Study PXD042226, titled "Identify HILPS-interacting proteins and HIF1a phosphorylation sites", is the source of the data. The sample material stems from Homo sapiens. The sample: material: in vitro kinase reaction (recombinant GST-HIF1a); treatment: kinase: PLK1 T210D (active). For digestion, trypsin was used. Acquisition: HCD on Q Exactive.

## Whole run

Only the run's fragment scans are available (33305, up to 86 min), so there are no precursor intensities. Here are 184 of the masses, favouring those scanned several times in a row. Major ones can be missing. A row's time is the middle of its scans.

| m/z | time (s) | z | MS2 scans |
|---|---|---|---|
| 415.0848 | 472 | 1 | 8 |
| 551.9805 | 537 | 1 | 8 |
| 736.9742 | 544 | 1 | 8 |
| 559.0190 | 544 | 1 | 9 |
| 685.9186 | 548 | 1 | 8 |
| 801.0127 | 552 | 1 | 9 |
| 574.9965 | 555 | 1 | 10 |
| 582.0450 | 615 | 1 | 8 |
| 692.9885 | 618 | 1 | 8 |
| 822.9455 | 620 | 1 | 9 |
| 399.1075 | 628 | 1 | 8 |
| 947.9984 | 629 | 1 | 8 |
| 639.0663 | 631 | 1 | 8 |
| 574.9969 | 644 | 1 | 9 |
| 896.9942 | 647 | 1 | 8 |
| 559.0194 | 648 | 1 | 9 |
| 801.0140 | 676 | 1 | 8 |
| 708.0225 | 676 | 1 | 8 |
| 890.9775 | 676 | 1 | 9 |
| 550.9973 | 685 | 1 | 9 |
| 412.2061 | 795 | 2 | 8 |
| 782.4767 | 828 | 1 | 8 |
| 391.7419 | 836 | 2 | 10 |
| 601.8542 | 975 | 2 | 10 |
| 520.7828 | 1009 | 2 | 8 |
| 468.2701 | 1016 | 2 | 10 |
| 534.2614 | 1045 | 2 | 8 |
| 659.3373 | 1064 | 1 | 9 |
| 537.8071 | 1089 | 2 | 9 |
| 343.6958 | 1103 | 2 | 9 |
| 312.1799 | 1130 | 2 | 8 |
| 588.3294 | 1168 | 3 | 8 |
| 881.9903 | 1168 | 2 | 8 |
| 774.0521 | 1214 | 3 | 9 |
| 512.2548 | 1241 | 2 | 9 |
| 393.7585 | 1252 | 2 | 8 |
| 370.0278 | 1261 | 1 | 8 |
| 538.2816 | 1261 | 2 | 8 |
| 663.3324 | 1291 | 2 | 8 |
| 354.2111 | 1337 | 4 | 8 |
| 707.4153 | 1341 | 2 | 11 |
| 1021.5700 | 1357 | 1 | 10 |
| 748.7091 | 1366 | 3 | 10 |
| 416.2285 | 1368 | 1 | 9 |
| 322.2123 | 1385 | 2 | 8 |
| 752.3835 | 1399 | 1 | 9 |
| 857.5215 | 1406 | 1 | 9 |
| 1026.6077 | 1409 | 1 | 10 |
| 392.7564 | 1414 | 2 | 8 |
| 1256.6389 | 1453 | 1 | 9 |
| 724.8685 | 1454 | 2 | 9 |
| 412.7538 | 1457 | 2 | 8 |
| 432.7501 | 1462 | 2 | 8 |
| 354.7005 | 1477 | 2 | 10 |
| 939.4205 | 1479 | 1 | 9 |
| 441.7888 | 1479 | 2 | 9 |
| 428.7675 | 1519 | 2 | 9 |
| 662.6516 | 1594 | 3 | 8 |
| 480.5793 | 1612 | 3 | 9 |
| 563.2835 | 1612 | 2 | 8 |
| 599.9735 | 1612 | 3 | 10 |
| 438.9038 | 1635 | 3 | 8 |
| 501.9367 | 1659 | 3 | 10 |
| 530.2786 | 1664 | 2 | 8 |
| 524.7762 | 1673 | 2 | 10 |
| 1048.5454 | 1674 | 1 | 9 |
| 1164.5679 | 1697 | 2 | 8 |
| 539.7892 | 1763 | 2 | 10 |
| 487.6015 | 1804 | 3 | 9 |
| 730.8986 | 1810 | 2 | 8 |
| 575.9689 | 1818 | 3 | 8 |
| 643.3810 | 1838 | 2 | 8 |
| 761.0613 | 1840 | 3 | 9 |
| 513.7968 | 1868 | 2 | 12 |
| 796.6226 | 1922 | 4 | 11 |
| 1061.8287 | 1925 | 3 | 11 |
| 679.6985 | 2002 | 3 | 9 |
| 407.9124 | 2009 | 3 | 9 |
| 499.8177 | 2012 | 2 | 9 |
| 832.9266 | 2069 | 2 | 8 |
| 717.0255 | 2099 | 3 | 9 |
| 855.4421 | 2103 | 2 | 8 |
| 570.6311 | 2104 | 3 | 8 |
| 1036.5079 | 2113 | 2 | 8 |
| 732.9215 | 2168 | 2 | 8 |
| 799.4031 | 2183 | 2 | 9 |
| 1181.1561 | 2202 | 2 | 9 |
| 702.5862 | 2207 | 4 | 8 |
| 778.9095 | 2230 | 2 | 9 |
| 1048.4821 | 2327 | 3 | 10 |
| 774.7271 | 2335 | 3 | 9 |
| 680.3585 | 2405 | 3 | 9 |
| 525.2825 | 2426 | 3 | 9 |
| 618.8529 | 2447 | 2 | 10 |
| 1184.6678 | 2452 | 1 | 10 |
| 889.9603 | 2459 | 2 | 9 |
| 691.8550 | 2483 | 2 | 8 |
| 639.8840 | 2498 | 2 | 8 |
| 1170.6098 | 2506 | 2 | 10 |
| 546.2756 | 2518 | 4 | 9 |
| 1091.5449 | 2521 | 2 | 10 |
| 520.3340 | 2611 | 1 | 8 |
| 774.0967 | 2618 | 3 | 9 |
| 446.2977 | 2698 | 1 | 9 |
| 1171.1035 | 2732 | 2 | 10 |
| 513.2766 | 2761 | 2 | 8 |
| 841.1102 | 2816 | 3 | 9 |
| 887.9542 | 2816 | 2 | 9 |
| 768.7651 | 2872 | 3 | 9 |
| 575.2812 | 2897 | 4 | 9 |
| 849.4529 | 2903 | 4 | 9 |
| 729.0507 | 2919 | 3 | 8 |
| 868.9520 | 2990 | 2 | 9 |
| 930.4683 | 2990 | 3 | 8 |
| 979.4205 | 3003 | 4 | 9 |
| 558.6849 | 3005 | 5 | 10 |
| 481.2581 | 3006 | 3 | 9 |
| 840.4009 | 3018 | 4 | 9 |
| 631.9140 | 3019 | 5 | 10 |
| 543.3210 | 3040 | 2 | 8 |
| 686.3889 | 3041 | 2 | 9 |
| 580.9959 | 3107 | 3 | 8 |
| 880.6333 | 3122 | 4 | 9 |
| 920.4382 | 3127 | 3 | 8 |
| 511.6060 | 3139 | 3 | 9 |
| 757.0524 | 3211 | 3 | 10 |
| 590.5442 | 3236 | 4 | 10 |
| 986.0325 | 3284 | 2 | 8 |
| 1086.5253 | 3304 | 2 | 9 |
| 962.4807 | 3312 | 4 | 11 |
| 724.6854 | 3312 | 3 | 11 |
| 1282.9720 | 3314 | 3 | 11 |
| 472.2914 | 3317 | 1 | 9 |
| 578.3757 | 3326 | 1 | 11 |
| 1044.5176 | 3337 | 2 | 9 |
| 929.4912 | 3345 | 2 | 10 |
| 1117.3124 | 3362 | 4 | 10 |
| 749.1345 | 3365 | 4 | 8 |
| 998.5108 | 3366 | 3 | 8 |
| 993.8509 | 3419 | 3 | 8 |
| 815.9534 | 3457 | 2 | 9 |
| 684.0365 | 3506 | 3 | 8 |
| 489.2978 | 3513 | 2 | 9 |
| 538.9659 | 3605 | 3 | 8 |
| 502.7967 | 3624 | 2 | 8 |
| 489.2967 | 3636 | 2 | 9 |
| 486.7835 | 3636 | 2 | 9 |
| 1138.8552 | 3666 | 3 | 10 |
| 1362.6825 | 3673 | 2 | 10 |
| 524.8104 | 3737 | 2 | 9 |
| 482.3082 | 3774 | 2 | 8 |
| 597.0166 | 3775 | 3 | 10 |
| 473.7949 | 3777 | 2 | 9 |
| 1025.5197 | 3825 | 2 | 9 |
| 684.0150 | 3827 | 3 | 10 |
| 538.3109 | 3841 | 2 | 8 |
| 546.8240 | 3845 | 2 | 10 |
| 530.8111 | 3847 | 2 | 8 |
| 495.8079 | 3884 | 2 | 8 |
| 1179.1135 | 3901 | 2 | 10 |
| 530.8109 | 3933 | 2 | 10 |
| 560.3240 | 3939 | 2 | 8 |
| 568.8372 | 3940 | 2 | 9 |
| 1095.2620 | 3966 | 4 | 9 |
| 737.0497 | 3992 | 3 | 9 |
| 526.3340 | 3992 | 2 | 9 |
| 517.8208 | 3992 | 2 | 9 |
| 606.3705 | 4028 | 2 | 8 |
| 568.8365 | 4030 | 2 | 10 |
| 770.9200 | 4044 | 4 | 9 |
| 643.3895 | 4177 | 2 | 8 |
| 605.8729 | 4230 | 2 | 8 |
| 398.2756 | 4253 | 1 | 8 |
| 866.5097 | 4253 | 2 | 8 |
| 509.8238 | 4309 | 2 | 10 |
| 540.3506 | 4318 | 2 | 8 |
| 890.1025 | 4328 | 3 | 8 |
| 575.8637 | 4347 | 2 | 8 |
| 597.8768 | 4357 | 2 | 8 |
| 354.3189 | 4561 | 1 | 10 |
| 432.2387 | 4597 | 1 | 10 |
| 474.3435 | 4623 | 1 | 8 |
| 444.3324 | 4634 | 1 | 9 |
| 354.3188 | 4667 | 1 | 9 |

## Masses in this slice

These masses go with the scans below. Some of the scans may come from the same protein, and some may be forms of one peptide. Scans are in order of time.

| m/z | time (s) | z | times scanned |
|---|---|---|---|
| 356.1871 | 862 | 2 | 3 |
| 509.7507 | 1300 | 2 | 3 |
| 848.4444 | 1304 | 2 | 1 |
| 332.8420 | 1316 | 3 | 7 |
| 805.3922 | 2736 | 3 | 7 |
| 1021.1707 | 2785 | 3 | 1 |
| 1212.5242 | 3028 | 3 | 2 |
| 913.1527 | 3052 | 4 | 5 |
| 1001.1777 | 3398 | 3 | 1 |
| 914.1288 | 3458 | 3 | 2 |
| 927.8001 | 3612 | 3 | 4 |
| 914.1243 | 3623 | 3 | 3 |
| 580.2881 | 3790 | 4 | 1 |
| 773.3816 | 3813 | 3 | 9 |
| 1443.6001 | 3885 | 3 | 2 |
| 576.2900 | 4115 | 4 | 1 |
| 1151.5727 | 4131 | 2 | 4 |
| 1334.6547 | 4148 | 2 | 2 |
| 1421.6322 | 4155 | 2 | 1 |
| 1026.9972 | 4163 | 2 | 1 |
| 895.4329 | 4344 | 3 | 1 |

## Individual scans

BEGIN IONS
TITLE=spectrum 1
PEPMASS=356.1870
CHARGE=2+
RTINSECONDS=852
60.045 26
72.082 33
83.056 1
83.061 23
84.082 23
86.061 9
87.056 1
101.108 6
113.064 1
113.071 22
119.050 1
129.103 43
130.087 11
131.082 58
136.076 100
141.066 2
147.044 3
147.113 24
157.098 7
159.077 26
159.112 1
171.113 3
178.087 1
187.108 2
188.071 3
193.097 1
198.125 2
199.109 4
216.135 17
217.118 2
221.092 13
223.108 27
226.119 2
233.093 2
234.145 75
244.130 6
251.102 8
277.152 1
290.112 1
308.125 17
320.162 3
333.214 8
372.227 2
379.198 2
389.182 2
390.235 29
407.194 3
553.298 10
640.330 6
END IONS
Ranking:
- ASYGVSK (confident)
From: Heterogeneous nuclear ribonucleoprotein U (HNRNPU, Q00839)
Assigned peaks: 136.076 immonium Y | 234.145 y2 | 131.082 a2 | 129.103 y1-H2O | 72.082 immonium V | 390.235 y4 | 223.108 int(SY-CO) | 159.077 b2 | 60.045 immonium S | 147.113 y1 | 84.082 immonium K-NH3 | 308.125 int(SYG) | 216.135 y2-H2O | 221.092 int(YG) | 130.087 y1-NH3 | 553.298 y5 | 333.214 y3 | 251.102 int(SY) | 157.098 int(GV) | 101.108 immonium K | 244.130 int(GVS) | 640.330 y6 | 407.194 int(SYGV) | 320.162 int(YGV) | 187.108 y4-NH3^2 | 372.227 y4-H2O | 217.118 y2-NH3 | 141.066 b2-H2O | 226.119 int(GVS-H2O) | 233.093 int(SY-H2O) | 290.112 int(SYG-H2O) | 277.152 y5^2 | 193.097 int(YG-CO)

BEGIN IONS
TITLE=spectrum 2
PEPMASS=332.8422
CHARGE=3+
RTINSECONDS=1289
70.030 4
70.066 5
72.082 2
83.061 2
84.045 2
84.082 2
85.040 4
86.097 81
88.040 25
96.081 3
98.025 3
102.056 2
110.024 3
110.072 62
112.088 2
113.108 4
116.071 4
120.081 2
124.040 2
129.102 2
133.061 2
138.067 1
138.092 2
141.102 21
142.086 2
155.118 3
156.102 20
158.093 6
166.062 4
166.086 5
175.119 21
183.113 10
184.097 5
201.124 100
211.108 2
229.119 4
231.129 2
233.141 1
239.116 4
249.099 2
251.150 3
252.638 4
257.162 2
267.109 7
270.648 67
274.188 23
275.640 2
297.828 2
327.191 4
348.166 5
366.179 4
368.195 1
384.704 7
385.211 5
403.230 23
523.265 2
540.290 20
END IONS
Ranking:
- DIDIHEVR (confident)
From: Heterogeneous nuclear ribonucleoprotein U (HNRNPU, Q00839)
Assigned peaks: 201.124 a2 | 86.097 immonium L/I | 270.648 y4^2 | 110.072 immonium H | 88.040 a1 | 274.188 y2 | 403.230 y3 | 175.119 y1 | 540.290 y4 | 267.109 int(HE) | 384.704 y6^2 | 158.093 y1-NH3 | 327.191 y5^2 | 366.179 int(DIH) | 229.119 b2 | 239.116 int(HE-CO) | 251.150 int(IH) | 72.082 immonium V | 112.088 immonium R-NH3 | 523.265 y4-NH3 | 249.099 int(HE-H2O) | 257.162 y2-NH3 | 102.056 immonium E | 211.108 b2-H2O | 84.045 immonium E-H2O

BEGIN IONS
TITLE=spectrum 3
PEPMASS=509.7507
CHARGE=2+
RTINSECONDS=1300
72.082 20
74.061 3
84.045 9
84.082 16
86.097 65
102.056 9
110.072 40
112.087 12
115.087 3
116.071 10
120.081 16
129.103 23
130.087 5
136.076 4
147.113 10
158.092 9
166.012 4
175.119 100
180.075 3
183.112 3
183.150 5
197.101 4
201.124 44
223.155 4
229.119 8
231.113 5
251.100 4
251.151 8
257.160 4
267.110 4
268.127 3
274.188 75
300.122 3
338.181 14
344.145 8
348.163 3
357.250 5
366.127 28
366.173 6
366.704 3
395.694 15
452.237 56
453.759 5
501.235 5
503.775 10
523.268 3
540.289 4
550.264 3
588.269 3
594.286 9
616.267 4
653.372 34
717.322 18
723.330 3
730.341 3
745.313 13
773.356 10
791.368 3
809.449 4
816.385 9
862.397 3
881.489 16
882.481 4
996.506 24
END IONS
Relative to scan 2, the neutral mass is about 21.98 Da heavier. Shared peaks include scan 2's y1, y2 and y4. Shifted by that mass: scan 2's b2 to 251.100.
Ranking:
- DIDIHEVR plus a sodium ion in place of a proton (+21.982 Da), site not determined (probable)
From: Heterogeneous nuclear ribonucleoprotein U (HNRNPU, Q00839)
Assigned peaks: 175.119 y1 | 274.188 y2 | 86.097 immonium L/I | 201.124 int(ID-CO) | 110.072 immonium H | 653.372 y5 | 366.127 b3 | 72.082 immonium V | 717.322 a6 | 881.489 y7 | 745.313 b6 | 112.087 immonium R-NH3 | 158.092 y1-NH3 | 102.056 immonium E | 84.045 immonium E-H2O | 251.151 int(IH) | 229.119 int(ID) | 501.235 precursor-NH3^2 | 251.100 b2 | 267.110 int(HE) | 223.155 int(IH-CO) | 540.289 y4 | 257.160 y2-NH3 | 616.267 b5

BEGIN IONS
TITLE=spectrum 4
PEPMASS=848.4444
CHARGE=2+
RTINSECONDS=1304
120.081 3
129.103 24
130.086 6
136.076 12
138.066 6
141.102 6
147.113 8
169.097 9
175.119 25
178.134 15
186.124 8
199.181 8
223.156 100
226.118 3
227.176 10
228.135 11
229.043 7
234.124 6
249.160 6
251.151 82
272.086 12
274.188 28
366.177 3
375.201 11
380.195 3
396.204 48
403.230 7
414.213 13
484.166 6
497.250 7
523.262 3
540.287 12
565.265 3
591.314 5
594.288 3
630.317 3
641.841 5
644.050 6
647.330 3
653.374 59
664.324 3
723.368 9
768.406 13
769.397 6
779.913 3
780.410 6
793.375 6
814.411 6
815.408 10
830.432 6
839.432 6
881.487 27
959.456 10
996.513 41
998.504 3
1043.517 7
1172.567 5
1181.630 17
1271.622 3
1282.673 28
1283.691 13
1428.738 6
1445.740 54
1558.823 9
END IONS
Relative to scan 2, this peptide measures about 699.37 Da heavier. Recurring here: scan 2's y1, y2, y3 and y4.
Ranking:
- HLYTK[+57.0215]DIDIHEVR (probable)
From: Heterogeneous nuclear ribonucleoprotein U (HNRNPU, Q00839)
Assigned peaks: 223.156 a2 | 251.151 b2 | 653.374 y5 | 1445.740 y11 | 396.204 b3-H2O | 996.513 y8 | 274.188 y2 | 1282.673 y10 | 881.487 y7 | 175.119 y1 | 1181.630 y9 | 768.406 y6 | 414.213 b3 | 136.076 immonium Y | 540.287 y4 | 815.408 b6 | 723.368 y11^2 | 1558.823 y12 | 1043.517 b8 | 403.230 y3 | 497.250 b4-H2O | 839.432 precursor-H2O^2 | 780.410 y12^2+i | 641.841 y10^2 | 591.314 y9^2 | 366.177 int(DIH) | 523.262 y4-NH3 | 779.913 y12^2 | 565.265 int(YTK[+57.0215]D) | 380.195 int(IHE) | 647.330 b10^2

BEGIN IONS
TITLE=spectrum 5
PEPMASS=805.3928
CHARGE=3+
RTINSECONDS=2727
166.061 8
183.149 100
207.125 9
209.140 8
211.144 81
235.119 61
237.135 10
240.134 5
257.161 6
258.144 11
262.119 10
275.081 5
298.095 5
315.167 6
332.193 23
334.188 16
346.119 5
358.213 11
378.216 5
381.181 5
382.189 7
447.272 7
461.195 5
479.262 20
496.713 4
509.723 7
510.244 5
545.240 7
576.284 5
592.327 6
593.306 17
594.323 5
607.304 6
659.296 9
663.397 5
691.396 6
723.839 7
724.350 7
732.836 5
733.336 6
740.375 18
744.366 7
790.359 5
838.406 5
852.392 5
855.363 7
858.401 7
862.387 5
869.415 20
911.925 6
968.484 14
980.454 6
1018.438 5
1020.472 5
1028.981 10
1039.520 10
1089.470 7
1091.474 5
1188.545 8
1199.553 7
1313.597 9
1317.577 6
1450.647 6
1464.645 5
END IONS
Ranking:
- PLFPHVLC[+57.0215]HNC[+57.0215]AVEFNFGQK (confident)
From: Heterogeneous nuclear ribonucleoprotein U (HNRNPU, Q00839)
Assigned peaks: 183.149 a2 | 211.144 b2 | 235.119 int(PH) | 332.193 y3 | 869.415 y7 | 479.262 y4 | 740.375 y6 | 593.306 y5 | 334.188 int(PHV) | 968.484 y8 | 358.213 b3 | 258.144 y2-NH3 | 1039.520 y9 | 1028.981 y17^2 | 262.119 int(FN) | 237.135 int(HV) | 207.125 int(PH-CO) | 1313.597 y11 | 209.140 int(HV-CO) | 744.366 int(PHVLC[+57.0215]H) | 382.189 int(FPH) | 1199.553 y10 | 723.839 b12^2 | 447.272 int(PHVL) | 257.161 y2-H2O | 607.304 int(PHVLC[+57.0215]) | 1450.647 y12 | 980.454 y16^2 | 592.327 b5 | 691.396 b6 | 911.925 y15^2 | 315.167 y3-NH3 | 240.134 y4^2 | 862.387 y14^2 | 298.095 int(C[+57.0215]H) | 852.392 y7-NH3 | 663.397 a6 | 1020.472 y17-NH3^2 | 275.081 int(NC[+57.0215]) | 576.284 y5-NH3 | 346.119 int(NC[+57.0215]A)

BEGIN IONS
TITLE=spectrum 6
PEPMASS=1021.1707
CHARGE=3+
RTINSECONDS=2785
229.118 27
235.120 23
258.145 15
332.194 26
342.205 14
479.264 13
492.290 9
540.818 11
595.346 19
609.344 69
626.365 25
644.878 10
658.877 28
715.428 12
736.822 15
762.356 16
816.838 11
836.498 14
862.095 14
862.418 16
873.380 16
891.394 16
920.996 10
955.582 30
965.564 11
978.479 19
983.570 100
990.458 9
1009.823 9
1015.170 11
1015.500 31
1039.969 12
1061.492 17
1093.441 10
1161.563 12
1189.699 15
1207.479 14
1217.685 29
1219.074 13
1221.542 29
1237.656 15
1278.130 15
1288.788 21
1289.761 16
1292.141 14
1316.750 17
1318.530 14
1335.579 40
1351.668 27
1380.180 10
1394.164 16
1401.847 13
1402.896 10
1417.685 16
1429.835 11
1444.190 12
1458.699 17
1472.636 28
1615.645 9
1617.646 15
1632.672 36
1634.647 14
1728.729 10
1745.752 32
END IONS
Ranking:
- EVLAGRPLFPHVLC[+57.0215]HNC[+57.0215]AVEFNFGQK + a sodium ion in place of a proton (+21.982 Da) (site open) (probable)
From: Heterogeneous nuclear ribonucleoprotein U (HNRNPU, Q00839)
Assigned peaks: 983.570 b9 | 609.344 b11^2 | 1335.579 y11 | 1632.672 y13 | 1745.752 y14 | 1015.500 precursor-NH3^3 | 1221.542 y10 | 1217.685 b11 | 658.877 b12^2 | 1472.636 y12 | 229.118 b2 | 1351.668 y23-H2O^2 | 332.194 y3 | 626.365 b6 | 235.120 int(PH) | 1061.492 y9 | 1316.750 b12 | 891.394 y7 | 1394.164 b24^2 | 873.380 y14^2 | 258.145 y2-NH3 | 736.822 y12^2 | 836.498 b8 | 1292.141 b22^2 | 1318.530 y11-NH3 | 342.205 b3 | 1401.847 a13 | 479.264 y4 | 1161.563 b20^2 | 715.428 b13^2 | 1039.969 y17^2 | 1429.835 b13 | 965.564 b9-H2O | 816.838 y13^2 | 1015.170 precursor-H2O^3 | 540.818 b10^2 | 920.996 b16^2 | 1728.729 y14-NH3 | 1615.645 y13-NH3 | 990.458 y8 | 492.290 b9^2

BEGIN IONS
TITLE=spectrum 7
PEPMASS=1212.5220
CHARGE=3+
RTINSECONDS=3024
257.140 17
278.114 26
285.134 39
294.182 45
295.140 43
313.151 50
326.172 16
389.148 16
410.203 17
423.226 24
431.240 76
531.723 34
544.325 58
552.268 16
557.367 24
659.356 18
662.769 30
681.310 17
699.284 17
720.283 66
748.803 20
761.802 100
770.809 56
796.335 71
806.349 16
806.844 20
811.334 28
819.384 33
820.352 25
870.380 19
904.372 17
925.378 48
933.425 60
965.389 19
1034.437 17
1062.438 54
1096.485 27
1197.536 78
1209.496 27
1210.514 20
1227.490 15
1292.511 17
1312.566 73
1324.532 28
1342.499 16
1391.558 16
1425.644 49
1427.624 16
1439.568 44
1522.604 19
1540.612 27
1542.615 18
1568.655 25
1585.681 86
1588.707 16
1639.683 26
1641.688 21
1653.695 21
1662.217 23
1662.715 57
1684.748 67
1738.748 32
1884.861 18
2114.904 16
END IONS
Ranking:
- SPQPPVEEEDEHFDDTVVC[+57.0215]LDTYNC[+57.0215]DLHFK (confident)
From: Heterogeneous nuclear ribonucleoprotein U (HNRNPU, Q00839)
Assigned peaks: 1585.681 y12 | 1197.536 y9 | 431.240 y3 | 1312.566 y10 | 1684.748 y13 | 933.425 y7 | 544.325 y4 | 1662.715 y27^2+i | 313.151 b3 | 1425.644 y11 | 294.182 y2 | 295.140 b3-H2O | 285.134 int(HF) | 819.384 y6 | 1096.485 y8 | 278.114 int(YN) | 1568.655 y12-NH3 | 423.226 int(PPVE) | 1662.217 y27^2 | 1653.695 y27-NH3^2 | 1884.861 y15 | 659.356 y5 | 257.140 int(HF-CO) | 699.284 int(PVEEED) | 681.310 int(PPVEEE) | 410.203 b4 | 2114.904 y17 | 389.148 int(C[+57.0215]LD) | 326.172 int(PVE) | 552.268 int(PPVEE)

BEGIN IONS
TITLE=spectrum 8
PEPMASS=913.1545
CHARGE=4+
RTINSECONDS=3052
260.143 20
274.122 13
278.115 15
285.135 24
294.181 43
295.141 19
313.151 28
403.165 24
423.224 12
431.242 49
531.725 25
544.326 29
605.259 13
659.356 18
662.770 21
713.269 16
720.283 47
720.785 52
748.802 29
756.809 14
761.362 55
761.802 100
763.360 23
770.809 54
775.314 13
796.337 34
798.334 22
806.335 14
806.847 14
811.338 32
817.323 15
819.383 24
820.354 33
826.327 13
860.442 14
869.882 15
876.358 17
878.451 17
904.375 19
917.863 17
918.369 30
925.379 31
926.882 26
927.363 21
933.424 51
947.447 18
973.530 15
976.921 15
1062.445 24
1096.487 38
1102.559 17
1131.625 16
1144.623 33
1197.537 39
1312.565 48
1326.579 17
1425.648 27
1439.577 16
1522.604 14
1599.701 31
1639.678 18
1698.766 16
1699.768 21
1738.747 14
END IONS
Relative to scan 7, this peptide measures about 14.04 Da heavier. Recurring here: that scan's y4, y5, y6, y7, y8, y9, y10 and y11. Moved by the same mass: that scan's y12 to 1599.701, y13 to 1698.766.
Ranking:
- SPQPPVEEEDEHFDDTVVC[+71.0371]LDTYNC[+57.0215]DLHFK (probable)
From: Heterogeneous nuclear ribonucleoprotein U (HNRNPU, Q00839)
Assigned peaks: 933.424 y7 | 431.242 y3 | 1312.565 y10 | 294.181 y2 | 1197.537 y9 | 1096.487 y8 | 1599.701 y12 | 918.369 b16-NH3^2 | 544.326 y4 | 313.151 b3 | 1425.648 y11 | 926.882 b16^2 | 819.383 y6 | 403.165 int(C[+71.0371]LD) | 1699.768 y13+i | 295.141 b3-H2O | 659.356 y5 | 876.358 b15^2 | 1698.766 y13 | 423.224 int(PPVE)

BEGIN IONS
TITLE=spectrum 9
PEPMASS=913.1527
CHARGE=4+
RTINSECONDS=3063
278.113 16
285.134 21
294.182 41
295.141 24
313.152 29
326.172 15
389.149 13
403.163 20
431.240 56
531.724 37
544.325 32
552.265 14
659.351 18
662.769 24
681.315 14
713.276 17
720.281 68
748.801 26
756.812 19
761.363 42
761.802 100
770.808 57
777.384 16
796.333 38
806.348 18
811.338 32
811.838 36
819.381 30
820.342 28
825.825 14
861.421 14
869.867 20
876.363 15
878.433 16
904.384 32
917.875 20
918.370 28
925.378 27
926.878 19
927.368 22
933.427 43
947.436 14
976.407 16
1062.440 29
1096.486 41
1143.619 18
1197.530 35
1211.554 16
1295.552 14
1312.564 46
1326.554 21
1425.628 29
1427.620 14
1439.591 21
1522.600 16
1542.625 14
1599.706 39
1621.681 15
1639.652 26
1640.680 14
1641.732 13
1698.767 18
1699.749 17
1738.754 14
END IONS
Ranking: unassigned

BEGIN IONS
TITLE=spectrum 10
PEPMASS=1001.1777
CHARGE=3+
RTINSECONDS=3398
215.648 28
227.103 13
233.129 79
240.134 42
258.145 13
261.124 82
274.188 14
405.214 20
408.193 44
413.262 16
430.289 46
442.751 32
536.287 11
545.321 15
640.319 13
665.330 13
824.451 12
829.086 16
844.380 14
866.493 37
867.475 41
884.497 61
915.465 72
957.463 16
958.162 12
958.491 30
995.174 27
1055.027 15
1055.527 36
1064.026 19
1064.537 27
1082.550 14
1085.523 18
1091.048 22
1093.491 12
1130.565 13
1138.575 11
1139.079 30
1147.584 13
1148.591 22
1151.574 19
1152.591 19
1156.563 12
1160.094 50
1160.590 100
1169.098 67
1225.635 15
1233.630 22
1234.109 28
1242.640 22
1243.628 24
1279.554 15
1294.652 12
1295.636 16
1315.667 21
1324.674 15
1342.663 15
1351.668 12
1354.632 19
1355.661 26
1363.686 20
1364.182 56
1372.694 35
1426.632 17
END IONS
Ranking:
- EKPYFPIPEEYTFIQNVPLEDRVR with a sodium ion in place of a proton (+21.982 Da) (unlocalised) (possible)
From: Heterogeneous nuclear ribonucleoprotein U (HNRNPU, Q00839), if the peptide is right
Assigned peaks: 1160.590 y19-NH3^2 | 261.124 int(PY) | 233.129 int(PY-CO) | 915.465 y22^3 | 1169.098 y19^2 | 884.497 y7 | 1364.182 y22-NH3^2 | 1160.094 y19-H2O^2 | 430.289 y3 | 408.193 int(PYF) | 240.134 b2-H2O | 867.475 y7-NH3 | 866.493 y7-H2O | 1055.527 y17-H2O^2+i | 1372.694 y22^2 | 442.751 y7^2 | 958.491 y23^3+i | 215.648 y3^2 | 1234.109 y20-NH3^2 | 995.174 precursor-H2O^3 | 1064.537 y17^2+i | 1355.661 b22-H2O^2 | 1242.640 y20^2 | 1233.630 y20-H2O^2 | 1363.686 y22-H2O^2 | 1064.026 y17^2 | 413.262 y3-NH3 | 1055.027 y17-H2O^2 | 545.321 y4 | 274.188 y2 | 258.145 b2 | 665.330 b5 | 958.162 y23^3 | 536.287 int(KPYF)

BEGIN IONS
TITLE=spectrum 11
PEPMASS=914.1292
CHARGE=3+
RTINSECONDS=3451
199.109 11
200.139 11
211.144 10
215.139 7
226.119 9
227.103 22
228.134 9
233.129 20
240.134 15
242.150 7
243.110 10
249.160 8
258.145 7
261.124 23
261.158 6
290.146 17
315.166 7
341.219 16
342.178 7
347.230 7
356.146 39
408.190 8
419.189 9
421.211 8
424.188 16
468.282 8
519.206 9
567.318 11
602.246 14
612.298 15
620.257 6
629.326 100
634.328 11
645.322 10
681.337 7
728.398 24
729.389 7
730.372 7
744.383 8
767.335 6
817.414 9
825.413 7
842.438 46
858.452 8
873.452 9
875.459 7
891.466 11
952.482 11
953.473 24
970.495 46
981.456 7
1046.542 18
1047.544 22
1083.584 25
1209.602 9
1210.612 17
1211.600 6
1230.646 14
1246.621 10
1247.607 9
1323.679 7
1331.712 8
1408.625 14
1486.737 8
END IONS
Ranking:
- EKP[+15.9949]YFPIPEEYTFIQNVPLEDR (possible)
- EKPYFP[+15.9949]IPEEYTFIQNVPLEDR (unlikely)
The doubt is over which residue is modified.
From: Heterogeneous nuclear ribonucleoprotein U (HNRNPU, Q00839), if the peptide is right
Assigned peaks, taking the likeliest candidate: 629.326 y5 | 970.495 y8 | 842.438 y7 | 356.146 int(PEE) | 1083.584 y9 | 728.398 y6 | 953.473 y8-NH3 | 227.103 int(PE) | 290.146 y2 | 424.188 int(P[+15.9949]YF) | 612.298 y5-NH3 | 240.134 b2-H2O | 1230.646 y10 | 952.482 y8-H2O | 199.109 int(PE-CO) | 891.466 b7 | 634.328 int(P[+15.9949]YFPI) | 211.144 int(PI) | 243.110 int(QN) | 519.206 int(PEEY) | 873.452 b7-H2O | 419.189 y3 | 408.190 int(YFP) | 1331.712 y11 | 258.145 b2 | 825.413 y7-NH3 | 315.166 y5^2 | 242.150 int(KP[+15.9949]) | 342.178 int(QNV) | 261.158 int(FI) | 620.257 int(PEEYT)

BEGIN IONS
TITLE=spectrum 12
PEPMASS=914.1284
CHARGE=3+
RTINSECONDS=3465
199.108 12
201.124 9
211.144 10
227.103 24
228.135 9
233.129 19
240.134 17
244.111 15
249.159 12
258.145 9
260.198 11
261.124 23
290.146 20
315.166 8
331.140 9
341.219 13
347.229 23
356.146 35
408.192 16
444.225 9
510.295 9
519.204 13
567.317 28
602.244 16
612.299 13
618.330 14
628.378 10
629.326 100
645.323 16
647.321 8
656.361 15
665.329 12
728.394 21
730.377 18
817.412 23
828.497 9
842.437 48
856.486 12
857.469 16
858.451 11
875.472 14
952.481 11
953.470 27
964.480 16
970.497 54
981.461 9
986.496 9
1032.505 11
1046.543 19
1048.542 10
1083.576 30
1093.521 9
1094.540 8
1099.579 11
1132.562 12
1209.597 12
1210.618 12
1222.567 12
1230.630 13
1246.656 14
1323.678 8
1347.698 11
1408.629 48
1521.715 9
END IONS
Ranking: none found

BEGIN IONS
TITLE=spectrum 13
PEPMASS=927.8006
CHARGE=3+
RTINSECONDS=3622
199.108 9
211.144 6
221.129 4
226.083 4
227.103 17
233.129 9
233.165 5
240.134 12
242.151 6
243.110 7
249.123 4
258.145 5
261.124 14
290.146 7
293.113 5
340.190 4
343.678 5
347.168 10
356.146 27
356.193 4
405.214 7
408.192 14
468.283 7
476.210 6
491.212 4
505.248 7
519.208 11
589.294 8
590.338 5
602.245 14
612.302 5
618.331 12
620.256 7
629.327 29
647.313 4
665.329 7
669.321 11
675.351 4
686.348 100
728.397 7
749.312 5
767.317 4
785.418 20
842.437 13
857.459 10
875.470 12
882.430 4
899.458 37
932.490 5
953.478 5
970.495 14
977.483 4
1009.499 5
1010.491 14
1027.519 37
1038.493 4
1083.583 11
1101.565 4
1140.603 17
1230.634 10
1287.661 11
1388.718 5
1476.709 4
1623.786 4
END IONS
Ranking:
- EKPYFPIPEEYTFIQNVPLE[+57.0215]DR (possible)
- EKPYFPIPEEYTFIQNVPLED[+57.0215]R (unlikely)
The doubt is over which residue is modified.
From: Heterogeneous nuclear ribonucleoprotein U (HNRNPU, Q00839), if the peptide is right
Assigned peaks, taking the likeliest candidate: 686.348 y5 | 899.458 y7 | 1027.519 y8 | 356.146 int(PEE) | 785.418 y6 | 1140.603 y9 | 227.103 int(PE) | 408.192 int(PYF) | 261.124 int(PY) | 240.134 b2-H2O | 618.331 int(PYFPI) | 875.470 b7 | 519.208 int(PEEY) | 1287.661 y10 | 669.321 y5-NH3 | 857.459 b7-H2O | 199.108 int(PE-CO) | 233.129 int(PY-CO) | 589.294 y4 | 620.256 int(PEEYT) | 665.329 b5 | 243.110 int(QN) | 290.146 y2 | 505.248 int(PYFP) | 476.210 y3 | 242.151 int(IQ) | 211.144 int(PI) | 1388.718 y11 | 258.145 b2 | 293.113 int(EY) | 343.678 y5^2 | 1009.499 y8-H2O | 1476.709 b12-H2O | 647.313 b5-H2O | 882.430 y7-NH3 | 356.193 int(IQN) | 1101.565 b9 | 221.129 int(TF-CO) | 249.123 int(TF) | 1623.786 b13-H2O

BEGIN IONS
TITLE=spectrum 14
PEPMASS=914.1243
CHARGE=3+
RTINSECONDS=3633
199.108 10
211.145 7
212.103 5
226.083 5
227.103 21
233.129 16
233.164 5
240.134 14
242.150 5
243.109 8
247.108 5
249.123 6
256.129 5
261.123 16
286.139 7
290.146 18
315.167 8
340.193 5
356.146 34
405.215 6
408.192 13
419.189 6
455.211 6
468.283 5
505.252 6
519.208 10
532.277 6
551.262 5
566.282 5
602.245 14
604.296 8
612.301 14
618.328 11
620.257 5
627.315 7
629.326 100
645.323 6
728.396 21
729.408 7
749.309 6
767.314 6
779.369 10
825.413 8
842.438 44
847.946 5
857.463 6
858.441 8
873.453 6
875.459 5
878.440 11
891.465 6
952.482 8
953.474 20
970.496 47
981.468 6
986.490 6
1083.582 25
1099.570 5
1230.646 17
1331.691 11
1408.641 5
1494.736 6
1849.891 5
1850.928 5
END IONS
Ranking:
- EKP[+15.9949]YFPIPEEYTFIQNVPLEDR (unlikely)
- EKPYFP[+15.9949]IPEEYTFIQNVPLEDR (unlikely)
- EKPYFPIP[+15.9949]EEYTFIQNVPLEDR (unlikely)
The doubt is over which residue is modified.
From: Heterogeneous nuclear ribonucleoprotein U (HNRNPU, Q00839), if the peptide is right
Assigned peaks, taking the likeliest candidate: 629.326 y5 | 970.496 y8 | 842.438 y7 | 356.146 int(PEE) | 1083.582 y9 | 728.396 y6 | 227.103 int(PE) | 953.474 y8-NH3 | 290.146 y2 | 1230.646 y10 | 612.301 y5-NH3 | 240.134 b2-H2O | 408.192 int(YFP) | 1331.691 y11 | 199.108 int(PE-CO) | 519.208 int(PEEY) | 952.482 y8-H2O | 315.167 y5^2 | 243.109 int(QN) | 825.413 y7-NH3 | 211.145 int(PI) | 405.215 int(KP[+15.9949]Y) | 419.189 y3 | 891.465 b7 | 873.453 b7-H2O | 455.211 int(PLED) | 532.277 y4 | 249.123 int(TF) | 242.150 int(KP[+15.9949]) | 620.257 int(PEEYT) | 566.282 int(PIPEE) | 1849.891 y15

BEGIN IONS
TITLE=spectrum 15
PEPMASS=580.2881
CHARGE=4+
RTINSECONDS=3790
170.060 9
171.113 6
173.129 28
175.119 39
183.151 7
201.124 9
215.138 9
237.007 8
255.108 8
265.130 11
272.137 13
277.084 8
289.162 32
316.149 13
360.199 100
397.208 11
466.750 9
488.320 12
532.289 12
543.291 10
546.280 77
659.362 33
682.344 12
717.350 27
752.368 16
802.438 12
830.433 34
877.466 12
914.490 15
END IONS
Ranking:
- DRLSASSLTM[+15.9949]ESFAFLWAGGR (confident)
From: Heterogeneous nuclear ribonucleoprotein U (HNRNPU, Q00839)
Assigned peaks: 360.199 y4 | 546.280 y5 | 175.119 y1 | 830.433 b8 | 659.362 y6 | 289.162 y3 | 173.129 int(LS-CO) | 717.350 b7 | 272.137 b2 | 877.466 y8 | 802.438 a8 | 265.130 y5-NH3^2 | 543.291 b5 | 201.124 int(LS) | 215.138 int(LT) | 255.108 b2-NH3 | 277.084 int(M[+15.9949]E)

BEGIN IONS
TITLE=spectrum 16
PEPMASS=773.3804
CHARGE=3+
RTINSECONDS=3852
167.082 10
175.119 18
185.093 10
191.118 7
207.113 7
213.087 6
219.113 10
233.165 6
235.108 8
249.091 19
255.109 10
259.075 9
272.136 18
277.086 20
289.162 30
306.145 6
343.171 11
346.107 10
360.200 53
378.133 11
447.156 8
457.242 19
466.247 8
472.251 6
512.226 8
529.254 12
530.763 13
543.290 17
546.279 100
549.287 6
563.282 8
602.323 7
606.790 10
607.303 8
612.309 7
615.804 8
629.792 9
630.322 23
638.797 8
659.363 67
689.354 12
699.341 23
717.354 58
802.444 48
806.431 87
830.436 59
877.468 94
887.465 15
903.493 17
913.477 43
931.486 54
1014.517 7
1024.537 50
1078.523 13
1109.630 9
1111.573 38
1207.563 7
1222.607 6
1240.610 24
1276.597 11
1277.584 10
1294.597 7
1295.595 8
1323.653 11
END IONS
Same neutral mass as scan 15, at another charge. Shared peaks include that scan's b7, b8, y1, y3, y4, y5, y6 and y8.
Ranking:
- DRLSASSLTM[+15.9949]ESFAFLWAGGR (confident)
From: Heterogeneous nuclear ribonucleoprotein U (HNRNPU, Q00839)
Assigned peaks: 546.279 y5 | 877.468 y8 | 806.431 y7 | 659.363 y6 | 830.436 b8 | 717.354 b7 | 931.486 b9 | 360.200 y4 | 1024.537 y9 | 802.444 a8 | 913.477 b9-H2O | 1111.573 y10 | 289.162 y3 | 1240.610 y11 | 630.322 b6 | 699.341 b7-H2O | 277.086 int(M[+15.9949]E) | 249.091 int(TM[+15.9949]) | 457.242 b9-H2O^2 | 175.119 y1 | 272.136 b2 | 543.290 b5 | 903.493 a9 | 1078.523 b10 | 530.763 b10-H2O^2 | 529.254 y5-NH3 | 689.354 a7 | 1323.653 y12-CH4SO | 1276.597 b12-H2O | 378.133 int(TM[+15.9949]E) | 343.171 y4-NH3 | 219.113 int(FA) | 255.109 b2-NH3 | 259.075 int(M[+15.9949]E-H2O) | 466.247 b9^2 | 235.108 int(SF) | 638.797 b12-H2O^2 | 1295.595 b12+i | 207.113 int(SF-CO) | 602.323 a6 | 1294.597 b12 | 191.118 int(FA-CO) | 1207.563 b11 | 612.309 b6-H2O | 1014.517 b10-CH4SO | 472.251 b4 | 306.145 int(SFA) | 1222.607 y11-H2O

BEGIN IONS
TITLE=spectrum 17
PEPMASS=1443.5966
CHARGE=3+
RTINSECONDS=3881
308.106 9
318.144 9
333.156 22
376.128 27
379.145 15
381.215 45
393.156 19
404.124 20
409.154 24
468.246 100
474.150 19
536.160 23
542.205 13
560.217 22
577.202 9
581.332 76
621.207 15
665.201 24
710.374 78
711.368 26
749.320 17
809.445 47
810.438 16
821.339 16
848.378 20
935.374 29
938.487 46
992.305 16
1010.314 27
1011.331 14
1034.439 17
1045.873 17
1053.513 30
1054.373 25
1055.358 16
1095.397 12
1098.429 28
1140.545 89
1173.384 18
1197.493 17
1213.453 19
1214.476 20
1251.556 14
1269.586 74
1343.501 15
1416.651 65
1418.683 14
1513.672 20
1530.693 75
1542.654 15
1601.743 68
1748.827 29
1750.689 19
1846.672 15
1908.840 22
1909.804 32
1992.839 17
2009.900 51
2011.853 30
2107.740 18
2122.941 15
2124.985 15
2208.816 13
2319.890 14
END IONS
Ranking:
- TC[+57.0215]NC[+57.0215]ETEDYGEKFDENDVITC[+57.0215]FANFESDEVELSYAK (confident)
From: Heterogeneous nuclear ribonucleoprotein U (HNRNPU, Q00839)
Assigned peaks: 468.246 y4 | 1140.545 y10 | 710.374 y6 | 581.332 y5 | 1530.693 y13 | 1269.586 y11 | 1601.743 y14 | 1416.651 y12 | 2009.900 y17 | 809.445 y7 | 938.487 y8 | 381.215 y3 | 1053.513 y9 | 1748.827 y15 | 1010.314 b8 | 376.128 b3 | 1054.373 b17^2 | 665.201 b5 | 409.154 int(TC[+57.0215]F) | 536.160 b4 | 1908.840 y16 | 333.156 int(FAN) | 404.124 int(NC[+57.0215]E) | 1513.672 y13-NH3 | 474.150 int(DEND) | 2107.740 b17 | 1173.384 b9 | 1045.873 b17-NH3^2 | 1992.839 y17-NH3 | 992.305 b8-H2O | 2122.941 y18 | 379.145 int(C[+57.0215]FA) | 1251.556 y11-H2O | 2319.890 b19 | 1095.397 b18-NH3^2 | 308.106 int(C[+57.0215]F)

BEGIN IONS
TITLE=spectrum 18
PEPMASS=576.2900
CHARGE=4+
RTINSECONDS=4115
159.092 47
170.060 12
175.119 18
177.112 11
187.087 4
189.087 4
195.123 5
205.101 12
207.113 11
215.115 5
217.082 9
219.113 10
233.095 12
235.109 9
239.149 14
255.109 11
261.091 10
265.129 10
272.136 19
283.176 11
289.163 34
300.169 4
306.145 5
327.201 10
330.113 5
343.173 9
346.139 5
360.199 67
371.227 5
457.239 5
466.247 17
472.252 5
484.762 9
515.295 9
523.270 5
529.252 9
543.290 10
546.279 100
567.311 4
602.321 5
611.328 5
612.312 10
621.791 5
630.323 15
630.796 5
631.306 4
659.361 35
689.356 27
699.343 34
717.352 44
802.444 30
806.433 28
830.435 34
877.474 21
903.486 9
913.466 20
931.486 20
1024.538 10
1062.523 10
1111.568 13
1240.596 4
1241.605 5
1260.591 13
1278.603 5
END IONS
Compared with scan 16, this peptide measures about 15.99 Da lighter. The peaks in common include that scan's y3, y4, y5, y6, y7, y8, y9 and y10. Shifted by that mass: that scan's b10 to 1062.523, b12 to 1278.603.
Ranking:
- DRLSASSLTMESFAFLWAGGR (confident)
From: Heterogeneous nuclear ribonucleoprotein U (HNRNPU, Q00839)
Assigned peaks: 546.279 y5 | 360.199 y4 | 159.092 immonium W | 717.352 b7 | 659.361 y6 | 830.435 b8 | 699.343 b7-H2O | 289.163 y3 | 802.444 a8 | 806.433 y7 | 689.356 a7 | 877.474 y8 | 913.466 b9-H2O | 931.486 b9 | 272.136 b2 | 175.119 y1 | 466.247 b9^2 | 630.323 b6 | 1260.591 b12-H2O | 1111.568 y10 | 205.101 int(TM-CO) | 233.095 int(TM) | 207.113 int(SF-CO) | 255.109 b2-NH3 | 612.312 b6-H2O | 1024.538 y9 | 219.113 int(FA) | 265.129 y5-NH3^2 | 261.091 int(ME) | 1062.523 b10 | 543.290 b5 | 235.109 int(SF) | 217.082 int(ES) | 343.173 y4-NH3 | 529.252 y5-NH3 | 515.295 a5 | 903.486 a9 | 306.145 int(SFA) | 472.252 b4 | 215.115 y2-NH3 | 1278.603 b12 | 457.239 b9-H2O^2 | 630.796 b12-H2O^2 | 300.169 int(LW) | 189.087 int(ES-CO)

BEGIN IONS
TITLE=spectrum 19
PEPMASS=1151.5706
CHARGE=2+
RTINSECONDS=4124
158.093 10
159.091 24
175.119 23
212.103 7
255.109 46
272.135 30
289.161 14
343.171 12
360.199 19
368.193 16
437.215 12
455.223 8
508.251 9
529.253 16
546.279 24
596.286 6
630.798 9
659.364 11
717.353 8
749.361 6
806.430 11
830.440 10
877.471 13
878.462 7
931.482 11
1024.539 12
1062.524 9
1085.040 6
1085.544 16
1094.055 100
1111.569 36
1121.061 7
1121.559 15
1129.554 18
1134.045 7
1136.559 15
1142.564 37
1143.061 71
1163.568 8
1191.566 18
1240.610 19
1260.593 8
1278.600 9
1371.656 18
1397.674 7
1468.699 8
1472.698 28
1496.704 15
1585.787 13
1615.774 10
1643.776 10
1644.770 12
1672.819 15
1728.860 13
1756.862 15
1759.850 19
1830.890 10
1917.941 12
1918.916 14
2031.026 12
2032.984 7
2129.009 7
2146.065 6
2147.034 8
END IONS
The same neutral mass as scan 18, in a different charge state and at about the same time. The peaks in common include that scan's y3, y4, y5, y6, y7, y8, y9 and y10.
Ranking:
- DRLSASSLTMESFAFLWAGGR (confident)
From: Heterogeneous nuclear ribonucleoprotein U (HNRNPU, Q00839)
Assigned peaks: 1094.055 y20^2 | 1143.061 precursor-NH3^2 | 255.109 b2-NH3 | 1142.564 precursor-H2O^2 | 1111.569 y10 | 272.135 b2 | 1472.698 y13 | 546.279 y5 | 159.091 immonium W | 175.119 y1 | 1759.850 y16 | 360.199 y4 | 1240.610 y11 | 1371.656 y12 | 1191.566 b11 | 1085.544 y20-NH3^2 | 529.253 y5-NH3 | 368.193 b3-NH3 | 1756.862 b16 | 1672.819 y15 | 1496.704 b14 | 289.161 y3 | 877.471 y8 | 1585.787 y14 | 1728.860 a16 | 1024.539 y9 | 343.171 y4-NH3 | 1644.770 b15+i | 931.482 b9 | 806.430 y7 | 659.364 y6 | 1615.774 a15 | 158.093 y1-NH3 | 1830.890 y17 | 1643.776 b15 | 830.440 b8 | 630.798 b12-H2O^2 | 1062.524 b10 | 1278.600 b12 | 1163.568 a11 | 1260.593 b12-H2O | 717.353 b7 | 455.223 b4-NH3 | 596.286 b11^2 | 1085.040 y20-H2O^2

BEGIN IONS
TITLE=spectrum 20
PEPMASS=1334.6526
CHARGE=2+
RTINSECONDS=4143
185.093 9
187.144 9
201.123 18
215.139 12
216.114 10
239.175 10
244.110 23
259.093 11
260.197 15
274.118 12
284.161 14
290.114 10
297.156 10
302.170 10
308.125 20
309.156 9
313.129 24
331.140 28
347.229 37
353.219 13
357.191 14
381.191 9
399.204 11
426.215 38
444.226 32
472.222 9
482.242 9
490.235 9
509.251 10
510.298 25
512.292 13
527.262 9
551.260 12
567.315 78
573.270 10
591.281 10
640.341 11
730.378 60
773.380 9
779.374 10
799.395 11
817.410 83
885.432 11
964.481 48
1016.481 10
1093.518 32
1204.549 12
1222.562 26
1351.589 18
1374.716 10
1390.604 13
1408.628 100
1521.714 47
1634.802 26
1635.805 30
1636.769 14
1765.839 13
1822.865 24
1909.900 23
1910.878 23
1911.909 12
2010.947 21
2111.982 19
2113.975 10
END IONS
Ranking:
- IGWSLTTSGMLLGEEEFSYGYSLK (confident)
From: Heterogeneous nuclear ribonucleoprotein U (HNRNPU, Q00839)
Assigned peaks: 1408.628 y12 | 817.410 y7 | 567.315 y5 | 730.378 y6 | 964.481 y8 | 1521.714 y13 | 426.215 b4-H2O | 347.229 y3 | 1093.518 y9 | 444.226 b4 | 1635.805 y14+i | 331.140 int(GWS) | 1222.562 y10 | 1634.802 y14 | 510.298 y4 | 313.129 int(GWS-H2O) | 1822.865 y16 | 1909.900 y17 | 244.110 int(GW) | 2010.947 y18 | 308.125 int(SYG) | 2111.982 y19 | 1351.589 y11 | 201.123 int(SL) | 260.197 y2 | 284.161 int(SLT-H2O) | 357.191 b3 | 1390.604 y12-H2O | 1765.839 y15 | 215.139 int(LT) | 274.118 int(WS) | 1204.549 y10-H2O | 259.093 int(EE) | 640.341 b6-H2O | 799.395 y7-H2O | 290.114 int(SYG-H2O) | 216.114 int(GW-CO) | 302.170 int(SLT) | 1016.481 b10-H2O | 187.144 int(LT-CO)

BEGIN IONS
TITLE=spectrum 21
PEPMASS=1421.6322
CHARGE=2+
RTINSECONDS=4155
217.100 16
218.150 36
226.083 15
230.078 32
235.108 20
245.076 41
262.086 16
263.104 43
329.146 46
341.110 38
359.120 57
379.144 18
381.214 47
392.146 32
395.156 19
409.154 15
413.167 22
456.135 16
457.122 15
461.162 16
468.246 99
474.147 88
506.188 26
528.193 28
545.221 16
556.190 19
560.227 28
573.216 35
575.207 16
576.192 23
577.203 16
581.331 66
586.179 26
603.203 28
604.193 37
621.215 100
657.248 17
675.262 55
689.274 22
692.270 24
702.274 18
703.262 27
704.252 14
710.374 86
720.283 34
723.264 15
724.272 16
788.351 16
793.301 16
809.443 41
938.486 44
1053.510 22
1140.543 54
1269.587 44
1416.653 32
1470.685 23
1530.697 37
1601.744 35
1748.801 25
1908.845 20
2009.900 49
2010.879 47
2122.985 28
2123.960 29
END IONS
Against scan 17, the neutral mass is about 1486.52 Da lighter. Recurring here: scan 17's y11, y12, y13, y14, y15, y16, y17 and y18. Moved by the same mass: that scan's b17 to 621.215 (b5 here).
Ranking:
- FDENDVITC[+57.0215]FANFESDEVELSYAK (confident)
From: Heterogeneous nuclear ribonucleoprotein U (HNRNPU, Q00839)
Assigned peaks: 621.215 b5 | 468.246 y4 | 474.147 int(DEND) | 710.374 y6 | 581.331 y5 | 359.120 int(DEN) | 1140.543 y10 | 2009.900 y17 | 381.214 y3 | 329.146 int(NDV) | 938.486 y8 | 1269.587 y11 | 263.104 b2 | 809.443 y7 | 245.076 int(DE) | 341.110 int(DEN-H2O) | 1530.697 y13 | 604.193 b5-NH3 | 218.150 y2 | 1601.744 y14 | 720.283 b6 | 1416.653 y12 | 230.078 int(ND) | 392.146 b3 | 2122.985 y18 | 603.203 b5-H2O | 703.262 b6-NH3 | 506.188 b4 | 1748.801 y15 | 1053.510 y9 | 235.108 a2 | 1908.845 y16 | 379.144 int(C[+57.0215]FA) | 702.274 b6-H2O | 262.086 int(TC[+57.0215]) | 409.154 int(TC[+57.0215]F)

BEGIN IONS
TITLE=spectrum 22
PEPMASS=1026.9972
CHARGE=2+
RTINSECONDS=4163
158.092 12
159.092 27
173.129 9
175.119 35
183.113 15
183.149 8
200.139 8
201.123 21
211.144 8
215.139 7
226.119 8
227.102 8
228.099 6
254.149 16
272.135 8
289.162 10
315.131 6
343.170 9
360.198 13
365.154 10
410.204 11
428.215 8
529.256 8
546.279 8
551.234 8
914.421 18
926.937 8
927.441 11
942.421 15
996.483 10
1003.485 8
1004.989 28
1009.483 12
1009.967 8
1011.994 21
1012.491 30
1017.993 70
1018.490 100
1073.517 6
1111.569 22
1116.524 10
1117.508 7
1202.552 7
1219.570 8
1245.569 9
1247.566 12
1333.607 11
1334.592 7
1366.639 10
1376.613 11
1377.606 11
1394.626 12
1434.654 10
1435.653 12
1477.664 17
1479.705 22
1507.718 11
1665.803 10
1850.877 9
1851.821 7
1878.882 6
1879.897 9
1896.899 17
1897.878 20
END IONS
Ranking:
- LSASSLTMESFAFLWAGGR and a sodium ion in place of a proton (+21.982 Da), position not fixed by the fragments (possible)
From: Heterogeneous nuclear ribonucleoprotein U (HNRNPU, Q00839), if the peptide is right
Assigned peaks: 1018.490 precursor-NH3^2 | 1017.993 precursor-H2O^2 | 175.119 y1 | 159.092 immonium W | 1111.569 y10 | 201.123 b2 | 914.421 a9 | 1477.664 y13-NH3 | 254.149 b3-H2O | 183.113 b2-H2O | 942.421 b9 | 360.198 y4 | 1394.626 b13 | 158.092 y1-NH3 | 1247.566 b12 | 1507.718 b14 | 927.441 y17^2+i | 1377.606 b13-H2O+i | 1376.613 b13-H2O | 1366.639 a13 | 289.162 y3 | 173.129 a2 | 343.170 y4-NH3 | 1245.569 y11-NH3 | 1879.897 b18+i | 1850.877 a18 | 926.937 y17^2 | 546.279 y5 | 529.256 y5-NH3 | 428.215 b5-H2O | 1219.570 a12 | 272.135 y3-NH3 | 215.139 int(LT) | 1878.882 b18

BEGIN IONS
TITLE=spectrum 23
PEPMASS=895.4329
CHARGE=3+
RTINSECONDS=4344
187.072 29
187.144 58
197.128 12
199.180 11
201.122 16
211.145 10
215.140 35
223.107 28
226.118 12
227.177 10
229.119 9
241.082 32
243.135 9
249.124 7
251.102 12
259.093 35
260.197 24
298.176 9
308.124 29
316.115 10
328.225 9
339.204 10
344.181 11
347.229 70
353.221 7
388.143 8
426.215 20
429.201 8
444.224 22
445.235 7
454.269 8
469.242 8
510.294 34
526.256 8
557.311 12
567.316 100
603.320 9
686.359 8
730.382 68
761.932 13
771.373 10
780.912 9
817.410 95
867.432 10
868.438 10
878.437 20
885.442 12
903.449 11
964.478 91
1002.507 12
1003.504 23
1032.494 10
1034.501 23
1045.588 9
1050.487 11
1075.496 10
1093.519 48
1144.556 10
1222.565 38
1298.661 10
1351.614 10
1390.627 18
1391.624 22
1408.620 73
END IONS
Relative to scan 20, the neutral mass is about 15.99 Da heavier. The peaks in common include that scan's y5, y6, y7, y8, y9, y10, y11 and y12.
Ranking:
- IGWSLTTSGM[+15.9949]LLGEEEFSYGYSLK (confident)
From: Heterogeneous nuclear ribonucleoprotein U (HNRNPU, Q00839)
Assigned peaks: 567.316 y5 | 817.410 y7 | 964.478 y8 | 1408.620 y12 | 347.229 y3 | 730.382 y6 | 187.144 int(LT-CO) | 1093.519 y9 | 1222.565 y10 | 259.093 int(EE) | 215.140 int(LT) | 510.294 y4 | 241.082 int(EE-H2O) | 187.072 int(GE) | 308.124 int(SYG) | 223.107 int(SY-CO) | 260.197 y2 | 1391.624 y12-H2O+i | 444.224 b4 | 426.215 b4-H2O | 1390.627 y12-H2O | 201.122 int(SL) | 557.311 b5 | 197.128 int(LT-H2O) | 251.102 int(SY) | 885.442 b9-H2O | 903.449 b9 | 199.180 int(LL-CO) | 1050.487 b10 | 316.115 int(GEE) | 227.177 int(LL) | 1032.494 b10-H2O | 1075.496 y9-H2O | 1351.614 y11 | 429.201 int(LGEE)

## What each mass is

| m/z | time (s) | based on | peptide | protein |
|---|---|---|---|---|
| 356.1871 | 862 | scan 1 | ASYGVSK | HNRNPU |
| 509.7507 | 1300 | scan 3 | DIDIHEVR with a sodium ion in place of a proton (+21.982 Da) (unlocalised) | HNRNPU |
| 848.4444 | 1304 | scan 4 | HLYTK[+57.0215]DIDIHEVR | HNRNPU |
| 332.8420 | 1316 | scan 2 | DIDIHEVR | HNRNPU |
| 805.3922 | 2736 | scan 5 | PLFPHVLC[+57.0215]HNC[+57.0215]AVEFNFGQK | HNRNPU |
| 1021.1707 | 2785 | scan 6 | EVLAGRPLFPHVLC[+57.0215]HNC[+57.0215]AVEFNFGQK with a sodium ion in place of a proton (+21.982 Da); the site is not settled | HNRNPU |
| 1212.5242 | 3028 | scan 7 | SPQPPVEEEDEHFDDTVVC[+57.0215]LDTYNC[+57.0215]DLHFK | HNRNPU |
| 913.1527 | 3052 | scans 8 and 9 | SPQPPVEEEDEHFDDTVVC[+71.0371]LDTYNC[+57.0215]DLHFK | HNRNPU |
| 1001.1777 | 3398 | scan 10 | EKPYFPIPEEYTFIQNVPLEDRVR, carrying a sodium ion in place of a proton (+21.982 Da) at an undetermined site (only a guess) | HNRNPU, if the peptide is right |
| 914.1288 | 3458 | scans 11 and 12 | EKP[+15.9949]YFPIPEEYTFIQNVPLEDR (uncertain) | HNRNPU, if the peptide is right |
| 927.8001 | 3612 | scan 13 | EKPYFPIPEEYTFIQNVPLE[+57.0215]DR (only a guess) | HNRNPU, if the peptide is right |
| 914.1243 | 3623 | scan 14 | EKP[+15.9949]YFPIPEEYTFIQNVPLEDR (only a guess) | HNRNPU, if the peptide is right |
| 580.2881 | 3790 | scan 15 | DRLSASSLTM[+15.9949]ESFAFLWAGGR | HNRNPU |
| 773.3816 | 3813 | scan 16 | DRLSASSLTM[+15.9949]ESFAFLWAGGR | HNRNPU |
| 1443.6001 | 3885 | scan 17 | TC[+57.0215]NC[+57.0215]ETEDYGEKFDENDVITC[+57.0215]FANFESDEVELSYAK | HNRNPU |
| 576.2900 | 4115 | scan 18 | DRLSASSLTMESFAFLWAGGR | HNRNPU |
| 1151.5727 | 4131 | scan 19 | DRLSASSLTMESFAFLWAGGR | HNRNPU |
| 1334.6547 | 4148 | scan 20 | IGWSLTTSGMLLGEEEFSYGYSLK | HNRNPU |
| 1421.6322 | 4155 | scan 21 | FDENDVITC[+57.0215]FANFESDEVELSYAK | HNRNPU |
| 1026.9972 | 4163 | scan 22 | LSASSLTMESFAFLWAGGR plus a sodium ion in place of a proton (+21.982 Da), site not determined (only a guess) | HNRNPU, if the peptide is right |
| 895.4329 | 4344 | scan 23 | IGWSLTTSGM[+15.9949]LLGEEEFSYGYSLK | HNRNPU |

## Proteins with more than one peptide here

- Scans 1, 2, 3, 4, 5, 6, 7, 8, 15, 16, 17, 18, 19, 20, 21 and 23: 10 peptides of Heterogeneous nuclear ribonucleoprotein U (HNRNPU, Q00839). These scans cover residues 271-300, 304-331, 348-384, 388-423 and 437-462 of its 825 residues. Scans 10, 11, 13, 14 and 22 may belong here too.